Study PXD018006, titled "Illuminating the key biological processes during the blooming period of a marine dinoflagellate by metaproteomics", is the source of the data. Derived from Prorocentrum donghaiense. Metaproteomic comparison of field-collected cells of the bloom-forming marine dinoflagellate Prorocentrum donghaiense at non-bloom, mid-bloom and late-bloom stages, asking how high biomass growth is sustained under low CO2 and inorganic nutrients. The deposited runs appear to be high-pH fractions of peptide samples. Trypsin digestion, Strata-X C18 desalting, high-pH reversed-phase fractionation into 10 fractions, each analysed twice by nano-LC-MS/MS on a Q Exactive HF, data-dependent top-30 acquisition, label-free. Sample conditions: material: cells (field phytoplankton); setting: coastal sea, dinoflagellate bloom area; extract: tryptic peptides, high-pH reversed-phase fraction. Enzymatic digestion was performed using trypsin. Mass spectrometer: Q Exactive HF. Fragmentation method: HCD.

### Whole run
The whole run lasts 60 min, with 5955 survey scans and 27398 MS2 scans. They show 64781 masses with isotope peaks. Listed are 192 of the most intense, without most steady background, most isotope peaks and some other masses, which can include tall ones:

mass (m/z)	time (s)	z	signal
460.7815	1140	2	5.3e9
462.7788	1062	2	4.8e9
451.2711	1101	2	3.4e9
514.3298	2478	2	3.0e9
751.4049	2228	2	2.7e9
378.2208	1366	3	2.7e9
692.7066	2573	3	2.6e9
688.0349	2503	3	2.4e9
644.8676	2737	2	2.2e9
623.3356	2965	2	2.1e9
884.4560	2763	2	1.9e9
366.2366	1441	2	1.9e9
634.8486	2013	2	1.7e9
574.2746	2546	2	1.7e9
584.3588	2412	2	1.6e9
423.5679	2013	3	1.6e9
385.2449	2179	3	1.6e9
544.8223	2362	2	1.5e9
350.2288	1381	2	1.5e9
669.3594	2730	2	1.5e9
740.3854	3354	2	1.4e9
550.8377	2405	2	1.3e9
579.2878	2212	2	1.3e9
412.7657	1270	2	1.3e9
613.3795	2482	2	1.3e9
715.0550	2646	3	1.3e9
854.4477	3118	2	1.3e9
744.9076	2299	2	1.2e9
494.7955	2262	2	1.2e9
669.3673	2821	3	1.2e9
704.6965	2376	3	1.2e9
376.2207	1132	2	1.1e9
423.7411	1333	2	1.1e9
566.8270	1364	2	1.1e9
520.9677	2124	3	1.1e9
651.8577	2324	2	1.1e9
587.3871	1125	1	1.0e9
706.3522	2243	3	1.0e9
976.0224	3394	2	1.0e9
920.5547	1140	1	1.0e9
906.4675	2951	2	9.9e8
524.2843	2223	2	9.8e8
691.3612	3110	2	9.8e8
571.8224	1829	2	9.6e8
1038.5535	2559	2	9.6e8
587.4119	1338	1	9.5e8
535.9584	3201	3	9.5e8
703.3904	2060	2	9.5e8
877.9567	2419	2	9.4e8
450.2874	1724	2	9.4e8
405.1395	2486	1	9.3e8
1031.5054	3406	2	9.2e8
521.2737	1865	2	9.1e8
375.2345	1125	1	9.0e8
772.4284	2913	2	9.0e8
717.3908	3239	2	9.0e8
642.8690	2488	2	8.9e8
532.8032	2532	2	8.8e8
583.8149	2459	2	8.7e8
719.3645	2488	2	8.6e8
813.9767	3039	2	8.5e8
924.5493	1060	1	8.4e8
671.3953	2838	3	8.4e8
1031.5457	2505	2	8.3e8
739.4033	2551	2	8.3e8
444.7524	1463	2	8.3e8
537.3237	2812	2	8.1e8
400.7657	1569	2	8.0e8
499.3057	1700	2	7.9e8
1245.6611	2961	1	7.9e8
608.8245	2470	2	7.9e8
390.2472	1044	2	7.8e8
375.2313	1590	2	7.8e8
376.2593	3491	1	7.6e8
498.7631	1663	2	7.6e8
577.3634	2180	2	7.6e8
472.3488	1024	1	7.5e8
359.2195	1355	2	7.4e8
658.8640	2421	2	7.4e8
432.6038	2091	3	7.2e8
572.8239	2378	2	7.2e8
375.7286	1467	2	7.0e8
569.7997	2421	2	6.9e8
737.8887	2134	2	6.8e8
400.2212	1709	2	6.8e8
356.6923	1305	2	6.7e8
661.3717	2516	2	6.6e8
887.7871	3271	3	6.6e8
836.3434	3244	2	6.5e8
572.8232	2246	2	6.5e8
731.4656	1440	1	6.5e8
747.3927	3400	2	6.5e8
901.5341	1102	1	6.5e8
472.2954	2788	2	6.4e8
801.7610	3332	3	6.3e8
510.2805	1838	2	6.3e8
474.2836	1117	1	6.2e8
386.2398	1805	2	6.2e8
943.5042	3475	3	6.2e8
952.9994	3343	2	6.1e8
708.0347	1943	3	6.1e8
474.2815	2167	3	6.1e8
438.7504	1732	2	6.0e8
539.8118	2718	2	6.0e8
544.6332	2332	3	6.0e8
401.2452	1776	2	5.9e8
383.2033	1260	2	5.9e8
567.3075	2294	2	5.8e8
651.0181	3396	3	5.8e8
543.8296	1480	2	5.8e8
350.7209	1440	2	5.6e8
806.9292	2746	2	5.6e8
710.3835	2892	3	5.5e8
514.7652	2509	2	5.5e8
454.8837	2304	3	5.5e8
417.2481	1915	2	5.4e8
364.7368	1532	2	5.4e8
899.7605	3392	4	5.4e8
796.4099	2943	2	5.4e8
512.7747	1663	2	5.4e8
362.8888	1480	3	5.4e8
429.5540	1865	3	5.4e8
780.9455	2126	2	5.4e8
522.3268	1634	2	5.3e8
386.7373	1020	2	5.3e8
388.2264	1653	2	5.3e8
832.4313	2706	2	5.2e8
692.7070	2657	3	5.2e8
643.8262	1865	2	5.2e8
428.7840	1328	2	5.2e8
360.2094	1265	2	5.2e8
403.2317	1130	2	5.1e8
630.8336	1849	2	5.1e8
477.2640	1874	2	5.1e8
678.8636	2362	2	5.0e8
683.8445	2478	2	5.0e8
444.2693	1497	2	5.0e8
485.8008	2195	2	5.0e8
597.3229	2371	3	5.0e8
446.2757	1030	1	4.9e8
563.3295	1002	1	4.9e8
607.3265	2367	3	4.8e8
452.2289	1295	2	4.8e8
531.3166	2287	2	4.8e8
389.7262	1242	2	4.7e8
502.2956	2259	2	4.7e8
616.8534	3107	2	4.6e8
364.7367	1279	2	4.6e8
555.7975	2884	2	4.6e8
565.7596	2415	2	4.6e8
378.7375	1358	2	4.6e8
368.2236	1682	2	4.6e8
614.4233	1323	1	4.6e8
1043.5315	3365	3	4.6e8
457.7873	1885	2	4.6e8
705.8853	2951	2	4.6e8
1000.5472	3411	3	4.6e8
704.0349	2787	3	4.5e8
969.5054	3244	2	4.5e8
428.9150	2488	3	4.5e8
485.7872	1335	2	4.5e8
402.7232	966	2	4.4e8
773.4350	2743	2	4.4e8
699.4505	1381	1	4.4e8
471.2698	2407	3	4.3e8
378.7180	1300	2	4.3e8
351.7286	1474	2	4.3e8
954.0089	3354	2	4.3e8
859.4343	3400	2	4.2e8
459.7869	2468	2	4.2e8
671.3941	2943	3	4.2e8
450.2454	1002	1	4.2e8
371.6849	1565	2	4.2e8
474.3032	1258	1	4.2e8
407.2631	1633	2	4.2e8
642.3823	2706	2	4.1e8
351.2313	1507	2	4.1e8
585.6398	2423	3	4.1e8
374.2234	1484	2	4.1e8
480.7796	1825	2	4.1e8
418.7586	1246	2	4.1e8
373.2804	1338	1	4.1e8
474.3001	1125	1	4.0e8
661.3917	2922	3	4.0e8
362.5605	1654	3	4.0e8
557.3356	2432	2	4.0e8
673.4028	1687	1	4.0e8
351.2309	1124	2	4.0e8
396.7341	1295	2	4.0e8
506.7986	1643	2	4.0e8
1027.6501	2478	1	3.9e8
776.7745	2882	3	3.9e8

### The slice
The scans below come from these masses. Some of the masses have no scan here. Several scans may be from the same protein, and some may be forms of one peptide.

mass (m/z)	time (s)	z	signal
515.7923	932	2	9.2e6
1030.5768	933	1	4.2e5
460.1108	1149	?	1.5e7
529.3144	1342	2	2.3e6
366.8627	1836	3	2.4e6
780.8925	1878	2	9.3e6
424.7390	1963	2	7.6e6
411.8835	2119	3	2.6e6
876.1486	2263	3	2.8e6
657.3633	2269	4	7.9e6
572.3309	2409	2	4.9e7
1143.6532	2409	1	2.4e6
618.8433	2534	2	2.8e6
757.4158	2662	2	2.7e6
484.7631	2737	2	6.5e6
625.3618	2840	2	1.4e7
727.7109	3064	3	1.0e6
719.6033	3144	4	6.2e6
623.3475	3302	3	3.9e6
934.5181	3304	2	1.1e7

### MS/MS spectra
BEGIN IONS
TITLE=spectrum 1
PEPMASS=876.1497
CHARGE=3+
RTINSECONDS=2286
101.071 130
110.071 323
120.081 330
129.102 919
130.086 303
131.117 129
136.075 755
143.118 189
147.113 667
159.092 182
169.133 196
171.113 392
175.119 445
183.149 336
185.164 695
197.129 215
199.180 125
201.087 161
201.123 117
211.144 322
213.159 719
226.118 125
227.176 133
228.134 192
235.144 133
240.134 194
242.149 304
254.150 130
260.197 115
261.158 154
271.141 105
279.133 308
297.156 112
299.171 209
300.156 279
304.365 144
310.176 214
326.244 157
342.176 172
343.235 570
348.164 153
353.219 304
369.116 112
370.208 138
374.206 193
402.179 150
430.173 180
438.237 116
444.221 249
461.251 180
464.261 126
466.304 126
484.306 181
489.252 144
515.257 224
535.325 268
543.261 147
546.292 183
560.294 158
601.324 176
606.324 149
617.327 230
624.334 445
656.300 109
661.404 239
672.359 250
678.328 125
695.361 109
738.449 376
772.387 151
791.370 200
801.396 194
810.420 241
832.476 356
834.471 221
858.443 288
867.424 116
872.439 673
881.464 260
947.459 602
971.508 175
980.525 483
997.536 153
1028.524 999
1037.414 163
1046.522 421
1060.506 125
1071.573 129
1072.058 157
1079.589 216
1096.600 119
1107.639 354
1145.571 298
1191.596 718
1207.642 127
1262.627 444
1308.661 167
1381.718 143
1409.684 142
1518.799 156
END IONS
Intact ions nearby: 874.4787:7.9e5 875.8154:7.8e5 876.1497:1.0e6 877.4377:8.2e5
Sequence: VIISAPPKDSVPIYVVGVNHTEYK picked at isotope +1 (prob. 0.90)
Ion assignments:
| m/z | ion |
|---|---|
| 110.071 | H immonium |
| 129.102 | y1-18 |
| 130.086 | y1-17 |
| 136.075 | Y immonium |
| 147.113 | y1 |
| 185.164 | a2 |
| 213.159 | b2 |
| 271.141 | internal-GVN |
| 310.176 | y2 |
| 326.244 | b3 |
| 370.208 | internal-VGVN |
| 374.206 | internal-PIY |
| 438.237 | internal-PPKD |
| 466.304 | b5-18 |
| 484.306 | b5 |
| 515.257 | y9-17^2 |
| 624.334 | internal-PPKDSV |
| 791.370 | y6 |
| 947.459 | y8 |
| 1028.524 | y9-18 |
| 1046.522 | y9 |
| 1071.573 | y19^2 |
| 1107.639 | b11 |
| 1308.661 | y11 |
| 1518.799 | y13 |

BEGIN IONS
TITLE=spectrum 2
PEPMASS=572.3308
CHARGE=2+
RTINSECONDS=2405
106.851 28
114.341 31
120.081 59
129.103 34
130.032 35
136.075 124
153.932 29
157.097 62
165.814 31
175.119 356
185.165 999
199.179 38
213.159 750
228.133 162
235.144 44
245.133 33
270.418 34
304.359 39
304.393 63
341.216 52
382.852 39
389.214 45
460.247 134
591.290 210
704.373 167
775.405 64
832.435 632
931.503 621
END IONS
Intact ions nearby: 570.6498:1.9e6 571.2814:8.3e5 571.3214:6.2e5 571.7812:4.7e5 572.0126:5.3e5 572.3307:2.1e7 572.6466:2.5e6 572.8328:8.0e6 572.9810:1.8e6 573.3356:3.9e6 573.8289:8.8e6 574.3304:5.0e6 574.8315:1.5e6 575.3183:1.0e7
Sequence: VLVGALMAVDR (prob. 0.99)
Ion assignments:
| m/z | ion |
|---|---|
| 129.103 | internal-VG-28 |
| 157.097 | internal-VG |
| 175.119 | y1 |
| 185.165 | a2 |
| 213.159 | b2 |
| 228.133 | internal-VGA |
| 245.133 | internal-LM |
| 341.216 | internal-LVGA |
| 389.214 | y3 |
| 460.247 | y4 |
| 591.290 | y5 |
| 704.373 | y6 |
| 775.405 | y7 |
| 832.435 | y8 |
| 931.503 | y9 |

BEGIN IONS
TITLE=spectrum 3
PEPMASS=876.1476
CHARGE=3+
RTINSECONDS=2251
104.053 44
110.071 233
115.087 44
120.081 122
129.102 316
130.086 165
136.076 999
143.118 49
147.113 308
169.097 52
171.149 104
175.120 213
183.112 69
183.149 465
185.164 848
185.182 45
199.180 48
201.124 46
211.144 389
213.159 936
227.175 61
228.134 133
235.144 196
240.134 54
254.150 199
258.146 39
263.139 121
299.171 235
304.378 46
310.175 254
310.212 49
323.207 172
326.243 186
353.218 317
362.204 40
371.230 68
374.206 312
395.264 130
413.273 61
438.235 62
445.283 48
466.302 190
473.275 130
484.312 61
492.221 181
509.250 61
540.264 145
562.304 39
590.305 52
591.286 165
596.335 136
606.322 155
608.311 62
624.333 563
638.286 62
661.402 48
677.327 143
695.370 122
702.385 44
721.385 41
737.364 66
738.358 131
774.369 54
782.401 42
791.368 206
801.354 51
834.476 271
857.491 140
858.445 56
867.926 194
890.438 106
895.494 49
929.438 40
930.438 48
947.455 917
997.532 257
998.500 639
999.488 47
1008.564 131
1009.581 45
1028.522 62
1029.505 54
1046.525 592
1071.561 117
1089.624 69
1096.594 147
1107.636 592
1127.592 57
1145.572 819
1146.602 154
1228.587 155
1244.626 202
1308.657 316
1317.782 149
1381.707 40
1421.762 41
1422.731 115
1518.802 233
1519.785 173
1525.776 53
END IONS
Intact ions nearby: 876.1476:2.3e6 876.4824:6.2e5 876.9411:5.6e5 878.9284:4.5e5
Sequence: VIISAPPKDSVPIYVVGVNHTEYK picked at isotope +1 (prob. 0.99)
Ion assignments:
| m/z | ion |
|---|---|
| 110.071 | H immonium |
| 129.102 | y1-18 |
| 130.086 | y1-17 |
| 136.076 | Y immonium |
| 147.113 | y1 |
| 169.097 | internal-AP |
| 183.112 | internal-IS-18 |
| 183.149 | internal-PI-28 |
| 185.164 | a2 |
| 199.180 | internal-II-28 |
| 201.124 | internal-IS |
| 211.144 | internal-PI |
| 213.159 | b2 |
| 227.175 | internal-II |
| 235.144 | internal-YV-28 |
| 263.139 | internal-YV |
| 310.175 | y2 |
| 310.212 | internal-VPI |
| 323.207 | internal-PPK |
| 326.243 | b3 |
| 374.206 | internal-PIY |
| 395.264 | b4-18 |
| 413.273 | b4 |
| 438.235 | internal-PPKD |
| 466.302 | b5-18 |
| 473.275 | internal-VPIY |
| 484.312 | b5 |
| 540.264 | y4 |
| 624.333 | internal-PPKDSV |
| 677.327 | y5 |
| 791.368 | y6 |
| 890.438 | y7 |
| 929.438 | y8-18 |
| 930.438 | y8-17 |
| 947.455 | y8 |
| 1008.564 | b10 |
| 1028.522 | y9-18 |
| 1029.505 | y9-17 |
| 1046.525 | y9 |
| 1071.561 | y19^2 |
| 1089.624 | b11-18 |
| 1107.636 | b11 |
| 1127.592 | y10-18 |
| 1308.657 | y11 |
| 1317.782 | b13 |
| 1518.802 | y13 |

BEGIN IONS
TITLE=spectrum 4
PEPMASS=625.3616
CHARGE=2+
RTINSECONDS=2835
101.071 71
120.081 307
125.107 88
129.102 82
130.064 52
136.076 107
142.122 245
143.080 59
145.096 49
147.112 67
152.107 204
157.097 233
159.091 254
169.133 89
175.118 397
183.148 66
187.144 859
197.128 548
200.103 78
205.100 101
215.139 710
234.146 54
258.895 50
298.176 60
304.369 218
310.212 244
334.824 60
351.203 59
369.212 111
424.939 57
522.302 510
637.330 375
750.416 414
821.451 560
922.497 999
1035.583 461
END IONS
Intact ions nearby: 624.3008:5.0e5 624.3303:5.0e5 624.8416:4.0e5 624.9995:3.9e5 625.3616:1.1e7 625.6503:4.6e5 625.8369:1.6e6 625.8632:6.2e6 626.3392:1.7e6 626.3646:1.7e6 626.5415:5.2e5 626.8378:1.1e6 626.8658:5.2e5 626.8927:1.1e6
Sequence: LTITALDYLAR (prob. 0.99)
Ion assignments:
| m/z | ion |
|---|---|
| 136.076 | Y immonium |
| 175.118 | y1 |
| 187.144 | a2 |
| 197.128 | b2-18 |
| 215.139 | b2 |
| 310.212 | b3-18 |
| 522.302 | y4 |
| 637.330 | y5 |
| 750.416 | y6 |
| 821.451 | y7 |
| 922.497 | y8 |
| 1035.583 | y9 |

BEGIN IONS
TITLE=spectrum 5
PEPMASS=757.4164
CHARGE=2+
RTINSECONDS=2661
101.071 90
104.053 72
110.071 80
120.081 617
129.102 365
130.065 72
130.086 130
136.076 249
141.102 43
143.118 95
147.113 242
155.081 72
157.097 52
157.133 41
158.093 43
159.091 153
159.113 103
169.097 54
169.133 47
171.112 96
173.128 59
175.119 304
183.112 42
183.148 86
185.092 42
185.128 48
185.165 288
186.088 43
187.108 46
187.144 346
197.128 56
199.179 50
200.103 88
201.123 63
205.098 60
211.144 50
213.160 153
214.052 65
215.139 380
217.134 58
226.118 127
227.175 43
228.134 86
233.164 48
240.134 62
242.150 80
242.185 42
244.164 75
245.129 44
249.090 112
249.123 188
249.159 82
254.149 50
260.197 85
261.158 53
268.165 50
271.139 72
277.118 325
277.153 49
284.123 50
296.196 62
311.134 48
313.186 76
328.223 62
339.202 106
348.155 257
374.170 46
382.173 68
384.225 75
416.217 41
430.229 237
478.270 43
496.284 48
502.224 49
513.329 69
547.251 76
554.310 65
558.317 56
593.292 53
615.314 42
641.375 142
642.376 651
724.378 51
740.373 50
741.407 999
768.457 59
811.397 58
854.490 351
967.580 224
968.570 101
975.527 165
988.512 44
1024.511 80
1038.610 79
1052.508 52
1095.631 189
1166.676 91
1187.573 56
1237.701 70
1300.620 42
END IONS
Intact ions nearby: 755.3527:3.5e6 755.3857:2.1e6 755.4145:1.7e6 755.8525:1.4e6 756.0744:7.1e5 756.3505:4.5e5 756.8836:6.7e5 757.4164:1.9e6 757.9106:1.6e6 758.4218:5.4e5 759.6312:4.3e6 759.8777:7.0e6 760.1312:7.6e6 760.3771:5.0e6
Sequence: FEAAGALLPMPAAVR (prob. 0.99)
Ion assignments:
| m/z | ion |
|---|---|
| 104.053 | M immonium |
| 120.081 | F immonium |
| 158.093 | y1-17 |
| 175.119 | y1 |
| 200.103 | internal-AAG |
| 240.134 | internal-PAA |
| 242.150 | internal-GAL |
| 249.123 | a2 |
| 271.139 | internal-AAGA |
| 277.118 | b2 |
| 313.186 | internal-AGAL |
| 339.202 | internal-PAAV |
| 348.155 | b3 |
| 496.284 | y5-17 |
| 547.251 | b6 |
| 724.378 | y7-17 |
| 741.407 | y7 |
| 854.490 | y8 |
| 967.580 | y9 |
| 1038.610 | y10 |
| 1095.631 | y11 |
| 1166.676 | y12 |
| 1237.701 | y13 |

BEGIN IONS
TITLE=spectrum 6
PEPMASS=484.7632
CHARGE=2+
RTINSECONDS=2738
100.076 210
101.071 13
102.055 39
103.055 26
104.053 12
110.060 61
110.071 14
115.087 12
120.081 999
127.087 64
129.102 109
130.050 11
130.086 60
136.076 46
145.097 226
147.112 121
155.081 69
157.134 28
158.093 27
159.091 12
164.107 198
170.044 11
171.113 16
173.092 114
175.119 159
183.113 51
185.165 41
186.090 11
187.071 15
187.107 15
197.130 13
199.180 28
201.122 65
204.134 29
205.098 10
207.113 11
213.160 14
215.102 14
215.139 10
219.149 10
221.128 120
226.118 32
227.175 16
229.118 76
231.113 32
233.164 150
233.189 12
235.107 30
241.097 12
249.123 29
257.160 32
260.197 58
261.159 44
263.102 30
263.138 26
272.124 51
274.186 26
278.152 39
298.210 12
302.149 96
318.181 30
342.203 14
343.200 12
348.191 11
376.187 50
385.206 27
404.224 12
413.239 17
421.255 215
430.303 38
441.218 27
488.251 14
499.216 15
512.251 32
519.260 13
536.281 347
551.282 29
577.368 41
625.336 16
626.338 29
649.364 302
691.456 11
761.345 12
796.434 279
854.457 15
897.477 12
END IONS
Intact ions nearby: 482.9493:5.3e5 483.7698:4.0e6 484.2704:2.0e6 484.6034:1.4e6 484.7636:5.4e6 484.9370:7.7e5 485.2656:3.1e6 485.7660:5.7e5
Sequence: ATFLDFVR (prob. 0.99)
Ion assignments:
| m/z | ion |
|---|---|
| 120.081 | F immonium |
| 145.097 | a2 |
| 155.081 | b2-18 |
| 158.093 | y1-17 |
| 173.092 | b2 |
| 175.119 | y1 |
| 201.122 | internal-LD-28 |
| 221.128 | internal-TF-28 |
| 229.118 | internal-LD |
| 231.113 | internal-TF-18 |
| 233.164 | internal-FL-28 |
| 235.107 | internal-DF-28 |
| 249.123 | internal-TF |
| 257.160 | y2-17 |
| 261.159 | internal-FL |
| 263.102 | internal-DF |
| 274.186 | y2 |
| 302.149 | b3-18 |
| 376.187 | internal-FLD |
| 404.224 | y3-17 |
| 421.255 | y3 |
| 519.260 | y4-17 |
| 536.281 | y4 |
| 649.364 | y5 |
| 796.434 | y6 |
| 897.477 | y7 |

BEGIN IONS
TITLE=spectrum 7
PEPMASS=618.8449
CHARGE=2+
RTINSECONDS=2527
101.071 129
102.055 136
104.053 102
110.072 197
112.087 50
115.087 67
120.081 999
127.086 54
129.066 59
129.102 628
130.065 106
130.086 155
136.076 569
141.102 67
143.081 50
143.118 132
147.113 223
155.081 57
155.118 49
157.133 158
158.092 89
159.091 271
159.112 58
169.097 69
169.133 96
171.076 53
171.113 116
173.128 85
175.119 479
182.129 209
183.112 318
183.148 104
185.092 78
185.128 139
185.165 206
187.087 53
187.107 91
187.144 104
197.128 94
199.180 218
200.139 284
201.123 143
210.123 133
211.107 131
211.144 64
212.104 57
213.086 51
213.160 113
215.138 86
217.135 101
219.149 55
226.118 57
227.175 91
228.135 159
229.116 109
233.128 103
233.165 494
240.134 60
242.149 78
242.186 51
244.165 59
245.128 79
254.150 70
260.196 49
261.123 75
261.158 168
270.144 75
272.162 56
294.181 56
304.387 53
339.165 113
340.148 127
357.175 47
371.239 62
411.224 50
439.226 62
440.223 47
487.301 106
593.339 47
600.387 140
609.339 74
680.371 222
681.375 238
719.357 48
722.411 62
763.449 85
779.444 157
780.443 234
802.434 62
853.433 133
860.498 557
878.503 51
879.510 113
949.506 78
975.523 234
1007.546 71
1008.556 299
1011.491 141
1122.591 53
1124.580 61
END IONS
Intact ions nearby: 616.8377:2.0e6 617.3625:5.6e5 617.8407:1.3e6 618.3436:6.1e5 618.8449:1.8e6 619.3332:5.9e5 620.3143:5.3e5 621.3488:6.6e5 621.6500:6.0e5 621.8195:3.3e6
Sequence: QVEVVSALFSR picked at isotope +2 (prob. 0.99)
Ion assignments:
| m/z | ion |
|---|---|
| 101.071 | a1 |
| 102.055 | E immonium |
| 112.087 | R-17 immonium |
| 120.081 | F immonium |
| 158.092 | y1-17 |
| 175.119 | y1 |
| 200.139 | a2 |
| 210.123 | b2-18 |
| 211.107 | b2-17 |
| 228.135 | b2 |
| 245.128 | y2-17 |
| 254.150 | internal-SAL-18 |
| 272.162 | internal-SAL |
| 339.165 | b3-18 |
| 340.148 | b3-17 |
| 357.175 | b3 |
| 593.339 | y5 |
| 609.339 | precursor-17^2 |
| 680.371 | y6 |
| 681.375 | y6 iso1 |
| 779.444 | y7 |
| 780.443 | y7 iso1 |
| 860.498 | y8-18 |
| 878.503 | y8 |
| 879.510 | y8 iso1 |
| 1007.546 | y9 |
| 1008.556 | y9 iso1 |

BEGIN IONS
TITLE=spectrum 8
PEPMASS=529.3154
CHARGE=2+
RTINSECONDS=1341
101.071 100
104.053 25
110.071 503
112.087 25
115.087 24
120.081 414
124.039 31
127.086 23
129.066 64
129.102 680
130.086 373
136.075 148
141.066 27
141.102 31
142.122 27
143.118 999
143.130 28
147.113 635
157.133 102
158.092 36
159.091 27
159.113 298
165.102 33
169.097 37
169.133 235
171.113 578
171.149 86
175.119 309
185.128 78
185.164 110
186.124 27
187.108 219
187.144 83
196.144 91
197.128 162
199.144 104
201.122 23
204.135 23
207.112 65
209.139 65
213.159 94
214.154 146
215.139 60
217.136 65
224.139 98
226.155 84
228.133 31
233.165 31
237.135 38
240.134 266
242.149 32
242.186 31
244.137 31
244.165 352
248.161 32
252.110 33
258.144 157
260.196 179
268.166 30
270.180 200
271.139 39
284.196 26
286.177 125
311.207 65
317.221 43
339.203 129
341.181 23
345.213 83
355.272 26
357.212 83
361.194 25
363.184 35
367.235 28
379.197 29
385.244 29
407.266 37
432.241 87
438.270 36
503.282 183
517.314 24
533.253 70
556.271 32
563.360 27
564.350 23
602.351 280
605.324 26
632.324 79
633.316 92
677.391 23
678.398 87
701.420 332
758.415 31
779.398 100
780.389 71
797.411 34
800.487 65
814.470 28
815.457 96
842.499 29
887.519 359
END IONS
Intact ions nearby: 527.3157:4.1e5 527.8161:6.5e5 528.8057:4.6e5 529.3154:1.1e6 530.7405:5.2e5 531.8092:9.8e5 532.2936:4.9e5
Sequence: AVSVVVASTPK (prob. 0.99)
Ion assignments:
| m/z | ion |
|---|---|
| 129.102 | y1-18 |
| 130.086 | y1-17 |
| 143.118 | a2 |
| 147.113 | y1 |
| 159.113 | internal-VS-28 |
| 169.097 | internal-VS-18 |
| 171.113 | b2 |
| 171.149 | internal-VV-28 |
| 187.108 | internal-VS |
| 199.144 | internal-VV |
| 226.155 | y2-18 |
| 240.134 | b3-18 |
| 244.165 | y2 |
| 258.144 | b3 |
| 268.166 | internal-VSV-18 |
| 270.180 | internal-VVA |
| 286.177 | internal-VSV |
| 339.203 | b4-18 |
| 345.213 | y3 |
| 357.212 | b4 |
| 385.244 | internal-VSVV |
| 432.241 | y4 |
| 438.270 | b5-18 |
| 503.282 | y5 |
| 602.351 | y6 |
| 701.420 | y7 |
| 800.487 | y8 |
| 814.470 | b9 |
| 887.519 | y9 |

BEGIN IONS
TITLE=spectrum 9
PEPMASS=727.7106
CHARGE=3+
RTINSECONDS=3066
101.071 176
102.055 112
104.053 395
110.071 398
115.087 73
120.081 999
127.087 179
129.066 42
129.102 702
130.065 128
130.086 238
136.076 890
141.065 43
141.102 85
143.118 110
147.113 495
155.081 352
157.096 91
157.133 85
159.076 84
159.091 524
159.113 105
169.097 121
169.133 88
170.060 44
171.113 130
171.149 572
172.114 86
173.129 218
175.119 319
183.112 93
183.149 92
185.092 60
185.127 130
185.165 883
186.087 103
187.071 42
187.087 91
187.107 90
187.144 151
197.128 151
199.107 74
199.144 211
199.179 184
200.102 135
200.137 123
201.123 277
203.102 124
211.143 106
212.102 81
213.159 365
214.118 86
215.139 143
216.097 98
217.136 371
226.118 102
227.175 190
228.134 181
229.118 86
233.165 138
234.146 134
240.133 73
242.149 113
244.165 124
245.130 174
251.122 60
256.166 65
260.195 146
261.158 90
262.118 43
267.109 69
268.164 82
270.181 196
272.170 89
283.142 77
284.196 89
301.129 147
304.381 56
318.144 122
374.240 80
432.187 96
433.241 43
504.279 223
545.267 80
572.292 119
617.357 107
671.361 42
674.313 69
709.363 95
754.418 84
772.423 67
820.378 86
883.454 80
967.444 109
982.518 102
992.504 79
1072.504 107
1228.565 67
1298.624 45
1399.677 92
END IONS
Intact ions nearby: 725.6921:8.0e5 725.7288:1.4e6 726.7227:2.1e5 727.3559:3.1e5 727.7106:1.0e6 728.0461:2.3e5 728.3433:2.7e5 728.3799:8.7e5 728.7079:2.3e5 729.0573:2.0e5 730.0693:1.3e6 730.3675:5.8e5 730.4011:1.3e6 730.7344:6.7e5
Sequence: LLPGYSLEYYVEHIAAQSK (prob. 0.95)
Ion assignments:
| m/z | ion |
|---|---|
| 101.071 | Q immonium |
| 102.055 | E immonium |
| 110.071 | H immonium |
| 129.102 | y1-18 |
| 130.086 | y1-17 |
| 136.076 | Y immonium |
| 147.113 | y1 |
| 199.179 | a2 |
| 227.175 | b2 |
| 234.146 | y2 |
| 433.241 | y4 |
| 504.279 | y5 |
| 617.357 | y6 |
| 754.418 | y7 |
| 883.454 | y8 |
| 982.518 | y9 |

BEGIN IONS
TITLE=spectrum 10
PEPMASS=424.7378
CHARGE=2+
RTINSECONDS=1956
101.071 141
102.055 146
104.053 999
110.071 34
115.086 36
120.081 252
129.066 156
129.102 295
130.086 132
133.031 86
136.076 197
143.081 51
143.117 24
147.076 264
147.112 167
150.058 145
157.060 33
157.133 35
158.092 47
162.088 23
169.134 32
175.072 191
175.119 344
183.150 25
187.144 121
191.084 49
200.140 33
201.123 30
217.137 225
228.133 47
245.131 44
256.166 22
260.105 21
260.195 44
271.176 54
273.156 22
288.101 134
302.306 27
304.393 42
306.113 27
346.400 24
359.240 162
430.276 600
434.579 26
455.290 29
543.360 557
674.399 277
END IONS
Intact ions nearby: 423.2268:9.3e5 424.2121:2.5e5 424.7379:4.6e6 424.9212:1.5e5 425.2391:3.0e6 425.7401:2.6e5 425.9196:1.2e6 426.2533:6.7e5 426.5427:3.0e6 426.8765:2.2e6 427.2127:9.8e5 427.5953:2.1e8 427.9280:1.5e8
Sequence: SSMLAALR (prob. 0.45) / SSMLAAIR (prob. 0.45) / other (prob. 0.10)
Ion assignments (best match):
| m/z | ion |
|---|---|
| 104.053 | M immonium |
| 115.086 | internal-AA-28 |
| 143.081 | internal-AA |
| 147.076 | a2 |
| 157.060 | b2-18 |
| 158.092 | y1-17 |
| 175.072 | b2 |
| 175.119 | y1 |
| 217.137 | internal-ML-28 |
| 245.131 | internal-ML |
| 256.166 | internal-LAA |
| 271.176 | y2-17 |
| 288.101 | b3-18 |
| 306.113 | b3 |
| 359.240 | y3 |
| 430.276 | y4 |
| 543.360 | y5 |
| 674.399 | y6 |

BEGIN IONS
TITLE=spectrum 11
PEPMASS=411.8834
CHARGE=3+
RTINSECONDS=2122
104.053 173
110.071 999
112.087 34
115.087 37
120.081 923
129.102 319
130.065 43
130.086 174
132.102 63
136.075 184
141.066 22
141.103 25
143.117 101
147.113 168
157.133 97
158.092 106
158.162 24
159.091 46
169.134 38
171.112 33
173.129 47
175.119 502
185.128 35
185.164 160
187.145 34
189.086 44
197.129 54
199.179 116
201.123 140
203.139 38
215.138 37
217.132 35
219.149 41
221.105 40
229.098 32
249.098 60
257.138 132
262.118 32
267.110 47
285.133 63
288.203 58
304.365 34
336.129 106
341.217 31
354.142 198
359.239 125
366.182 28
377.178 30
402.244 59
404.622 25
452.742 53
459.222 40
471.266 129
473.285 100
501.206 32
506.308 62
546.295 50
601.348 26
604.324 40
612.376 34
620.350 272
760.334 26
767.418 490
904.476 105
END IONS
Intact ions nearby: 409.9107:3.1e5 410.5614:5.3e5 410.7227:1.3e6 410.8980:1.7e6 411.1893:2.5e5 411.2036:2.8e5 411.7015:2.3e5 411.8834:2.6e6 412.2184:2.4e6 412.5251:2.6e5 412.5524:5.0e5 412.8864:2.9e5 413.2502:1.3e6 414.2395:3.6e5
Sequence: ISEHFNFALR (prob. 0.99)
Ion assignments:
| m/z | ion |
|---|---|
| 110.071 | H immonium |
| 112.087 | R-17 immonium |
| 120.081 | F immonium |
| 157.133 | internal-AL-28 |
| 158.092 | y1-17 |
| 173.129 | a2 |
| 175.119 | y1 |
| 185.128 | internal-AL |
| 201.123 | b2 |
| 249.098 | internal-EH-18 |
| 257.138 | internal-HF-28 |
| 262.118 | internal-FN |
| 267.110 | internal-EH |
| 285.133 | internal-HF |
| 288.203 | y2 |
| 336.129 | internal-SEH-18 |
| 354.142 | internal-SEH |
| 359.239 | y3 |
| 452.742 | y7^2 |
| 501.206 | internal-SEHF |
| 506.308 | y4 |
| 620.350 | y5 |
| 767.418 | y6 |
| 904.476 | y7 |

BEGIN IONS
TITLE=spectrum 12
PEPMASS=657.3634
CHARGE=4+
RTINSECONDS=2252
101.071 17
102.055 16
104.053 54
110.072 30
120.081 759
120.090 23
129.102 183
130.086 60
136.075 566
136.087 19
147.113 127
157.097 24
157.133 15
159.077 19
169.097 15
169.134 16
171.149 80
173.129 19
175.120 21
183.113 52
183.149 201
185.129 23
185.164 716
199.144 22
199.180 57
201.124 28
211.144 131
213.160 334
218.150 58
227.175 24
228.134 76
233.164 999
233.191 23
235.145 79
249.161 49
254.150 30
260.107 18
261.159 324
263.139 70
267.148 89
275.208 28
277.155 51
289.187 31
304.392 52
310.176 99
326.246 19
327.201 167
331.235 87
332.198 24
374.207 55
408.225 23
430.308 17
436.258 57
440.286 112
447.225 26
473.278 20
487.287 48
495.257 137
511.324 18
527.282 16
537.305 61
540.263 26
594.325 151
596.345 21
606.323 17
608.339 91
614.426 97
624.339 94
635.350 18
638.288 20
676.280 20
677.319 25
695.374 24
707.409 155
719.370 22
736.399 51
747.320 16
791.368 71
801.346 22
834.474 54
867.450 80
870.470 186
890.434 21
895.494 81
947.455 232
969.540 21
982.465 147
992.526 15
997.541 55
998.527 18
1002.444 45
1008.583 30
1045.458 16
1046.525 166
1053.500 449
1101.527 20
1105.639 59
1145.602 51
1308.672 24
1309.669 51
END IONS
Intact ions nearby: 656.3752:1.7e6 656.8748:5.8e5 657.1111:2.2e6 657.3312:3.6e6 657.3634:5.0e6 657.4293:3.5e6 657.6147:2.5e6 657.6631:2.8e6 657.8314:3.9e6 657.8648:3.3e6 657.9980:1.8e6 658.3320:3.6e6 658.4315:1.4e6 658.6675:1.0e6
Sequence: VIISAPPKDSVPIYVVGVNHTEYK picked at isotope +1 (prob. 0.99)
Ion assignments:
| m/z | ion |
|---|---|
| 102.055 | E immonium |
| 110.072 | H immonium |
| 129.102 | y1-18 |
| 130.086 | y1-17 |
| 136.075 | Y immonium |
| 147.113 | y1 |
| 185.164 | a2 |
| 213.160 | b2 |
| 310.176 | y2 |
| 326.246 | b3 |
| 374.207 | internal-PIY |
| 473.278 | internal-VPIY |
| 527.282 | internal-PKDSV |
| 540.263 | y4 |
| 624.339 | internal-PPKDSV |
| 677.319 | y5 |
| 791.368 | y6 |
| 890.434 | y7 |
| 947.455 | y8 |
| 1008.583 | b10 |
| 1046.525 | y9 |
| 1145.602 | y10 |
| 1308.672 | y11 |
| 1309.669 | y11 iso1 |

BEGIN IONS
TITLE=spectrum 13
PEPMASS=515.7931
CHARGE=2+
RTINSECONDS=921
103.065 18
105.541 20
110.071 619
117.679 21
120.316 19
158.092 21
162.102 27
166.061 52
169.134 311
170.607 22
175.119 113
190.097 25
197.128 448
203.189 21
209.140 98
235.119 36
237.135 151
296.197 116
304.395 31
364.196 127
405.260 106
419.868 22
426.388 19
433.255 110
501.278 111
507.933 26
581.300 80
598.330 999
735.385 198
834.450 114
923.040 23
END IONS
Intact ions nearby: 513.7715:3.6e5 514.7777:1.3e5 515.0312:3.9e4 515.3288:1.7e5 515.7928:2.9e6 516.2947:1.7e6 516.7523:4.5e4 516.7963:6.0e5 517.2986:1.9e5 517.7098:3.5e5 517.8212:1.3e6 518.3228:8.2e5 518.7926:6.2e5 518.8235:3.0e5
Sequence: PVVHPPTQR (prob. 0.99)
Ion assignments:
| m/z | ion |
|---|---|
| 110.071 | H immonium |
| 158.092 | y1-17 |
| 169.134 | a2 |
| 175.119 | y1 |
| 197.128 | b2 |
| 209.140 | internal-VH-28 |
| 235.119 | internal-HP |
| 237.135 | internal-VH |
| 296.197 | b3 |
| 405.260 | a4 |
| 433.255 | b4 |
| 501.278 | y4 |
| 581.300 | y5-17 |
| 598.330 | y5 |
| 735.385 | y6 |
| 834.450 | y7 |

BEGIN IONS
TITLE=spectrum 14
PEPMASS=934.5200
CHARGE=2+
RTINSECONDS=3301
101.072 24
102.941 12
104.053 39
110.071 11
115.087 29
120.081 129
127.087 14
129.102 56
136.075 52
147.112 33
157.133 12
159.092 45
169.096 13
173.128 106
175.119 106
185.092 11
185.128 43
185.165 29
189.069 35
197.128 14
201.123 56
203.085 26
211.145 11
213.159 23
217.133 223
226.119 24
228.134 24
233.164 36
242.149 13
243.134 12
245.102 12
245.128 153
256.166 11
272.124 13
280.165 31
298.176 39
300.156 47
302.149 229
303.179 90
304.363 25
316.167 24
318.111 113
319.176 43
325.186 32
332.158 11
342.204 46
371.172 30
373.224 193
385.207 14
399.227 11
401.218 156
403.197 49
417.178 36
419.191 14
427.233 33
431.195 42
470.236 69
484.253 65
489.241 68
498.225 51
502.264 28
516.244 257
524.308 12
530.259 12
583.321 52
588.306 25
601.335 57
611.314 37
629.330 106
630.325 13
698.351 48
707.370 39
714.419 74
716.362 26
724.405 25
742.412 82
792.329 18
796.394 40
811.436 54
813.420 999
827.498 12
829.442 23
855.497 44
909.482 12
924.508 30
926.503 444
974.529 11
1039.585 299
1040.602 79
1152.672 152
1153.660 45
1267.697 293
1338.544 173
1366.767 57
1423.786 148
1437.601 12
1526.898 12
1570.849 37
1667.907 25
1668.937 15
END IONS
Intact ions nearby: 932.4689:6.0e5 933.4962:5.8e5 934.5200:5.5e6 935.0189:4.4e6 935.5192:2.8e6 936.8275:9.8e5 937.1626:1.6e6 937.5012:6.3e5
Sequence: SLPFGVDLLLPQVGEGAR (prob. 0.99)
Ion assignments:
| m/z | ion |
|---|---|
| 101.072 | Q immonium |
| 120.081 | F immonium |
| 173.128 | a2 |
| 175.119 | y1 |
| 201.123 | b2 |
| 211.145 | internal-LP |
| 217.133 | internal-PF-28 |
| 226.119 | internal-PQ |
| 228.134 | internal-QV |
| 245.128 | internal-PF |
| 272.124 | internal-GVD |
| 280.165 | b3-18 |
| 298.176 | b3 |
| 302.149 | internal-PFG |
| 303.179 | y3 |
| 325.186 | internal-PQV |
| 342.204 | internal-DLL |
| 385.207 | internal-GVDL |
| 401.218 | internal-PFGV |
| 419.191 | internal-FGVD |
| 427.233 | b4-18 |
| 484.253 | b5-18 |
| 489.241 | y5 |
| 502.264 | b5 |
| 516.244 | internal-PFGVD |
| 583.321 | b6-18 |
| 588.306 | y6 |
| 601.335 | b6 |
| 629.330 | internal-PFGVDL |
| 698.351 | b7-18 |
| 716.362 | b7 |
| 796.394 | y8-17 |
| 811.436 | b8-18 |
| 813.420 | y8 |
| 829.442 | b8 |
| 909.482 | y9-17 |
| 926.503 | y9 |
| 1039.585 | y10 |
| 1152.672 | b11 |
| 1267.697 | y12 |
| 1366.767 | y13 |
| 1423.786 | y14 |
| 1570.849 | y15 |
| 1667.907 | y16 |

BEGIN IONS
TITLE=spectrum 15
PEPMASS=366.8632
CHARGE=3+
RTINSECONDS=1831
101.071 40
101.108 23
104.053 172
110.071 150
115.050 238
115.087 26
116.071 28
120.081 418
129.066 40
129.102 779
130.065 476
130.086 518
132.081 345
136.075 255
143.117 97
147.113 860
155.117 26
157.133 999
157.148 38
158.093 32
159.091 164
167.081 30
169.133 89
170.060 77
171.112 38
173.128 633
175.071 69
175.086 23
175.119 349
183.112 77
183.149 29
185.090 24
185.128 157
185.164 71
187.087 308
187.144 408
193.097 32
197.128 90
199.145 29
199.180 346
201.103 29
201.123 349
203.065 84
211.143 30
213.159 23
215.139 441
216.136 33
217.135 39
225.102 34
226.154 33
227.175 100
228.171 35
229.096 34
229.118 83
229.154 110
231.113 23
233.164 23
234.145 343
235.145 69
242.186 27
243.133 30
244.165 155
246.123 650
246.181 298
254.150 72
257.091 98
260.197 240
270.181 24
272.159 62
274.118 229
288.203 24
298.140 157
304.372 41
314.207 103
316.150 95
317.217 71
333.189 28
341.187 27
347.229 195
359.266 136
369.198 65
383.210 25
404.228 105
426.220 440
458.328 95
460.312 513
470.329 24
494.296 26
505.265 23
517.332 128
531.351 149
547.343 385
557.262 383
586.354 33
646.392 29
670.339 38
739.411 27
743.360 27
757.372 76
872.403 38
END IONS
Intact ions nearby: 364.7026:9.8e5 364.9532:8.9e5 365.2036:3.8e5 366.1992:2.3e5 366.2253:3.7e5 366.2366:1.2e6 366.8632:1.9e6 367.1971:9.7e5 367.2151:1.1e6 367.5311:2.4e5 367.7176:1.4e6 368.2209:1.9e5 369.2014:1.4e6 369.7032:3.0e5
Sequence: LLDSLMGGHR (prob. 0.90)
Ion assignments:
| m/z | ion |
|---|---|
| 104.053 | M immonium |
| 110.071 | H immonium |
| 158.093 | y1-17 |
| 175.119 | y1 |
| 199.180 | a2 |
| 227.175 | b2 |
| 314.207 | a3 |
| 369.198 | y3 |
| 426.220 | y4 |
| 557.262 | y5 |
| 670.339 | y6 |
| 757.372 | y7 |
| 872.403 | y8 |

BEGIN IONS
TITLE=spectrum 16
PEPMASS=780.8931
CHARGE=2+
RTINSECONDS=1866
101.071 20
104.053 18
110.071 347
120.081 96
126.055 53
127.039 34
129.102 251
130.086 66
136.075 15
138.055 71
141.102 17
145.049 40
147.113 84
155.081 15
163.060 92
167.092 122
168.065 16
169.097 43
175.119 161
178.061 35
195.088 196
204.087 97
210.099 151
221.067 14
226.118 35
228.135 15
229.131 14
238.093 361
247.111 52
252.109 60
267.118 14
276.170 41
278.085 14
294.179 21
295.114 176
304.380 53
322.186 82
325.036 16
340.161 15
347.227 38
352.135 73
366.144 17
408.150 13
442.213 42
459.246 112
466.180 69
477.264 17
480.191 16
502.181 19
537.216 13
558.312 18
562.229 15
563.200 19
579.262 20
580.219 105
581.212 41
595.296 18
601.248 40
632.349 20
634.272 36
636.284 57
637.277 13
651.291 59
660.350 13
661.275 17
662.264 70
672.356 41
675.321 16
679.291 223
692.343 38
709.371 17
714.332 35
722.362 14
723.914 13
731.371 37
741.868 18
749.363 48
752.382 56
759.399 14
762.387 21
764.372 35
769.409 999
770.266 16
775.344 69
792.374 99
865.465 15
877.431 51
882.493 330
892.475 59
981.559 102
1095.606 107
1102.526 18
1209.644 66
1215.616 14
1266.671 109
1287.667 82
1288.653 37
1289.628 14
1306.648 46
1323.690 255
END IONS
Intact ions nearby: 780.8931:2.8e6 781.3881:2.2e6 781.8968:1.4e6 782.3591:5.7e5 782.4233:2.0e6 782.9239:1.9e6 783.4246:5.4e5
Sequence: (+43.01)-GHGGNNVIPNVHFR (prob. 0.90)
Ion assignments:
| m/z | ion |
|---|---|
| 110.071 | H immonium |
| 120.081 | F immonium |
| 167.092 | internal-HG-28 |
| 175.119 | y1 |
| 195.088 | internal-HG |
| 210.099 | a2 |
| 238.093 | b2 |
| 252.109 | internal-HGG |
| 267.118 | a3 |
| 295.114 | b3 |
| 322.186 | y2 |
| 352.135 | b4 |
| 442.213 | y3-17 |
| 459.246 | y3 |
| 466.180 | b5 |
| 558.312 | y4 |
| 563.200 | b6-17 |
| 580.219 | b6 |
| 595.296 | internal-PNVHF |
| 651.291 | a7 |
| 661.275 | b7-18 |
| 662.264 | b7-17 |
| 672.356 | y5 |
| 679.291 | b7 |
| 722.362 | y13-17^2 |
| 752.382 | y6-17 |
| 769.409 | y6 |
| 775.344 | b8-17 |
| 792.374 | b8 |
| 865.465 | y7-17 |
| 882.493 | y7 |
| 981.559 | y8 |
| 1095.606 | y9 |
| 1102.526 | b11 |
| 1209.644 | y10 |
| 1266.671 | y11 |
| 1306.648 | y12-17 |
| 1323.690 | y12 |

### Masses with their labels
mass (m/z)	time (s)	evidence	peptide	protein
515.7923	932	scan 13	PVVHPPTQR	60S ribosomal protein L13 (A0ABN9RSD9)
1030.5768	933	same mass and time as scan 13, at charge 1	PVVHPPTQR	60S ribosomal protein L13 (A0ABN9RSD9)
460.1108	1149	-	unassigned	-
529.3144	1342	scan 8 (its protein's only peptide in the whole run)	AVSVVVASTPK	Bifunctional dihydrofolate reductase-thymidylate synthase (A0ABN9UMR5) (rests on one peptide)
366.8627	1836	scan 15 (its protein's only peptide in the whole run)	LLDSLMGGHR	Uncharacterized protein (A0ABN9WAQ2) (rests on one peptide)
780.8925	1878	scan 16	(+43.01)-GHGGNNVIPNVHFR	60S ribosomal protein L13 (A0ABN9RSD9)
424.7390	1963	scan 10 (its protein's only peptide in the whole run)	SSMLAALR (I or L uncertain)	DRBM domain-containing protein (A0ABN9VWP2) (rests on one peptide)
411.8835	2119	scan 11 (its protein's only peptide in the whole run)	ISEHFNFALR	alpha-1,3-mannosyl-glycoprotein 2-beta-N-acetylglucosaminyltransferase (A0ABN9VG50) (rests on one peptide)
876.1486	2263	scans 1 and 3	VIISAPPKDSVPIYVVGVNHTEYK picked at isotope +1	Glyceraldehyde-3-phosphate dehydrogenase (A0ABN9S3R2)
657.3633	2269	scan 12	VIISAPPKDSVPIYVVGVNHTEYK picked at isotope +1	Glyceraldehyde-3-phosphate dehydrogenase (A0ABN9S3R2)
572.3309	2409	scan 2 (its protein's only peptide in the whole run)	VLVGALMAVDR	Sm protein B (A0ABN9TZ84) (rests on one peptide)
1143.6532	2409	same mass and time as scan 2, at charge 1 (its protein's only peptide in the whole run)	VLVGALMAVDR	Sm protein B (A0ABN9TZ84) (rests on one peptide)
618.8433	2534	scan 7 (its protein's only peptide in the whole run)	QVEVVSALFSR picked at isotope +2	Protein CASP (A0ABN9VTK5) (rests on one peptide)
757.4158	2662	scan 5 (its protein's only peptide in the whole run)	FEAAGALLPMPAAVR	Protein-serine/threonine kinase (A0ABN9QAM1) (rests on one peptide)
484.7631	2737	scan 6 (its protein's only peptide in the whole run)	ATFLDFVR	Uncharacterized protein (A0ABN9XP75) (rests on one peptide)
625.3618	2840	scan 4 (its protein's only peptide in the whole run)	LTITALDYLAR	PUA domain-containing protein (A0ABN9S8Y6) (rests on one peptide)
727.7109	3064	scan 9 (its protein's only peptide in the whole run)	LLPGYSLEYYVEHIAAQSK	Uncharacterized protein (A0ABN9TSW4) (rests on one peptide)
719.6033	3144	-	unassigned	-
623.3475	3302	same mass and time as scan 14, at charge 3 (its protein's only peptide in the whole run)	SLPFGVDLLLPQVGEGAR	Nitronate monooxygenase domain-containing protein (A0ABN9XG45) (rests on one peptide)
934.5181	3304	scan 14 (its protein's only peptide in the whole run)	SLPFGVDLLLPQVGEGAR	Nitronate monooxygenase domain-containing protein (A0ABN9XG45) (rests on one peptide)

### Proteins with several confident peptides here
- Scans 13 and 16: 2 peptides of 60S ribosomal protein L13 (PCOR1329_LOCUS23270, A0ABN9RSD9, Prorocentrum cordatum). These scans cover residues 29-42 and 93-101 of its 244 residues.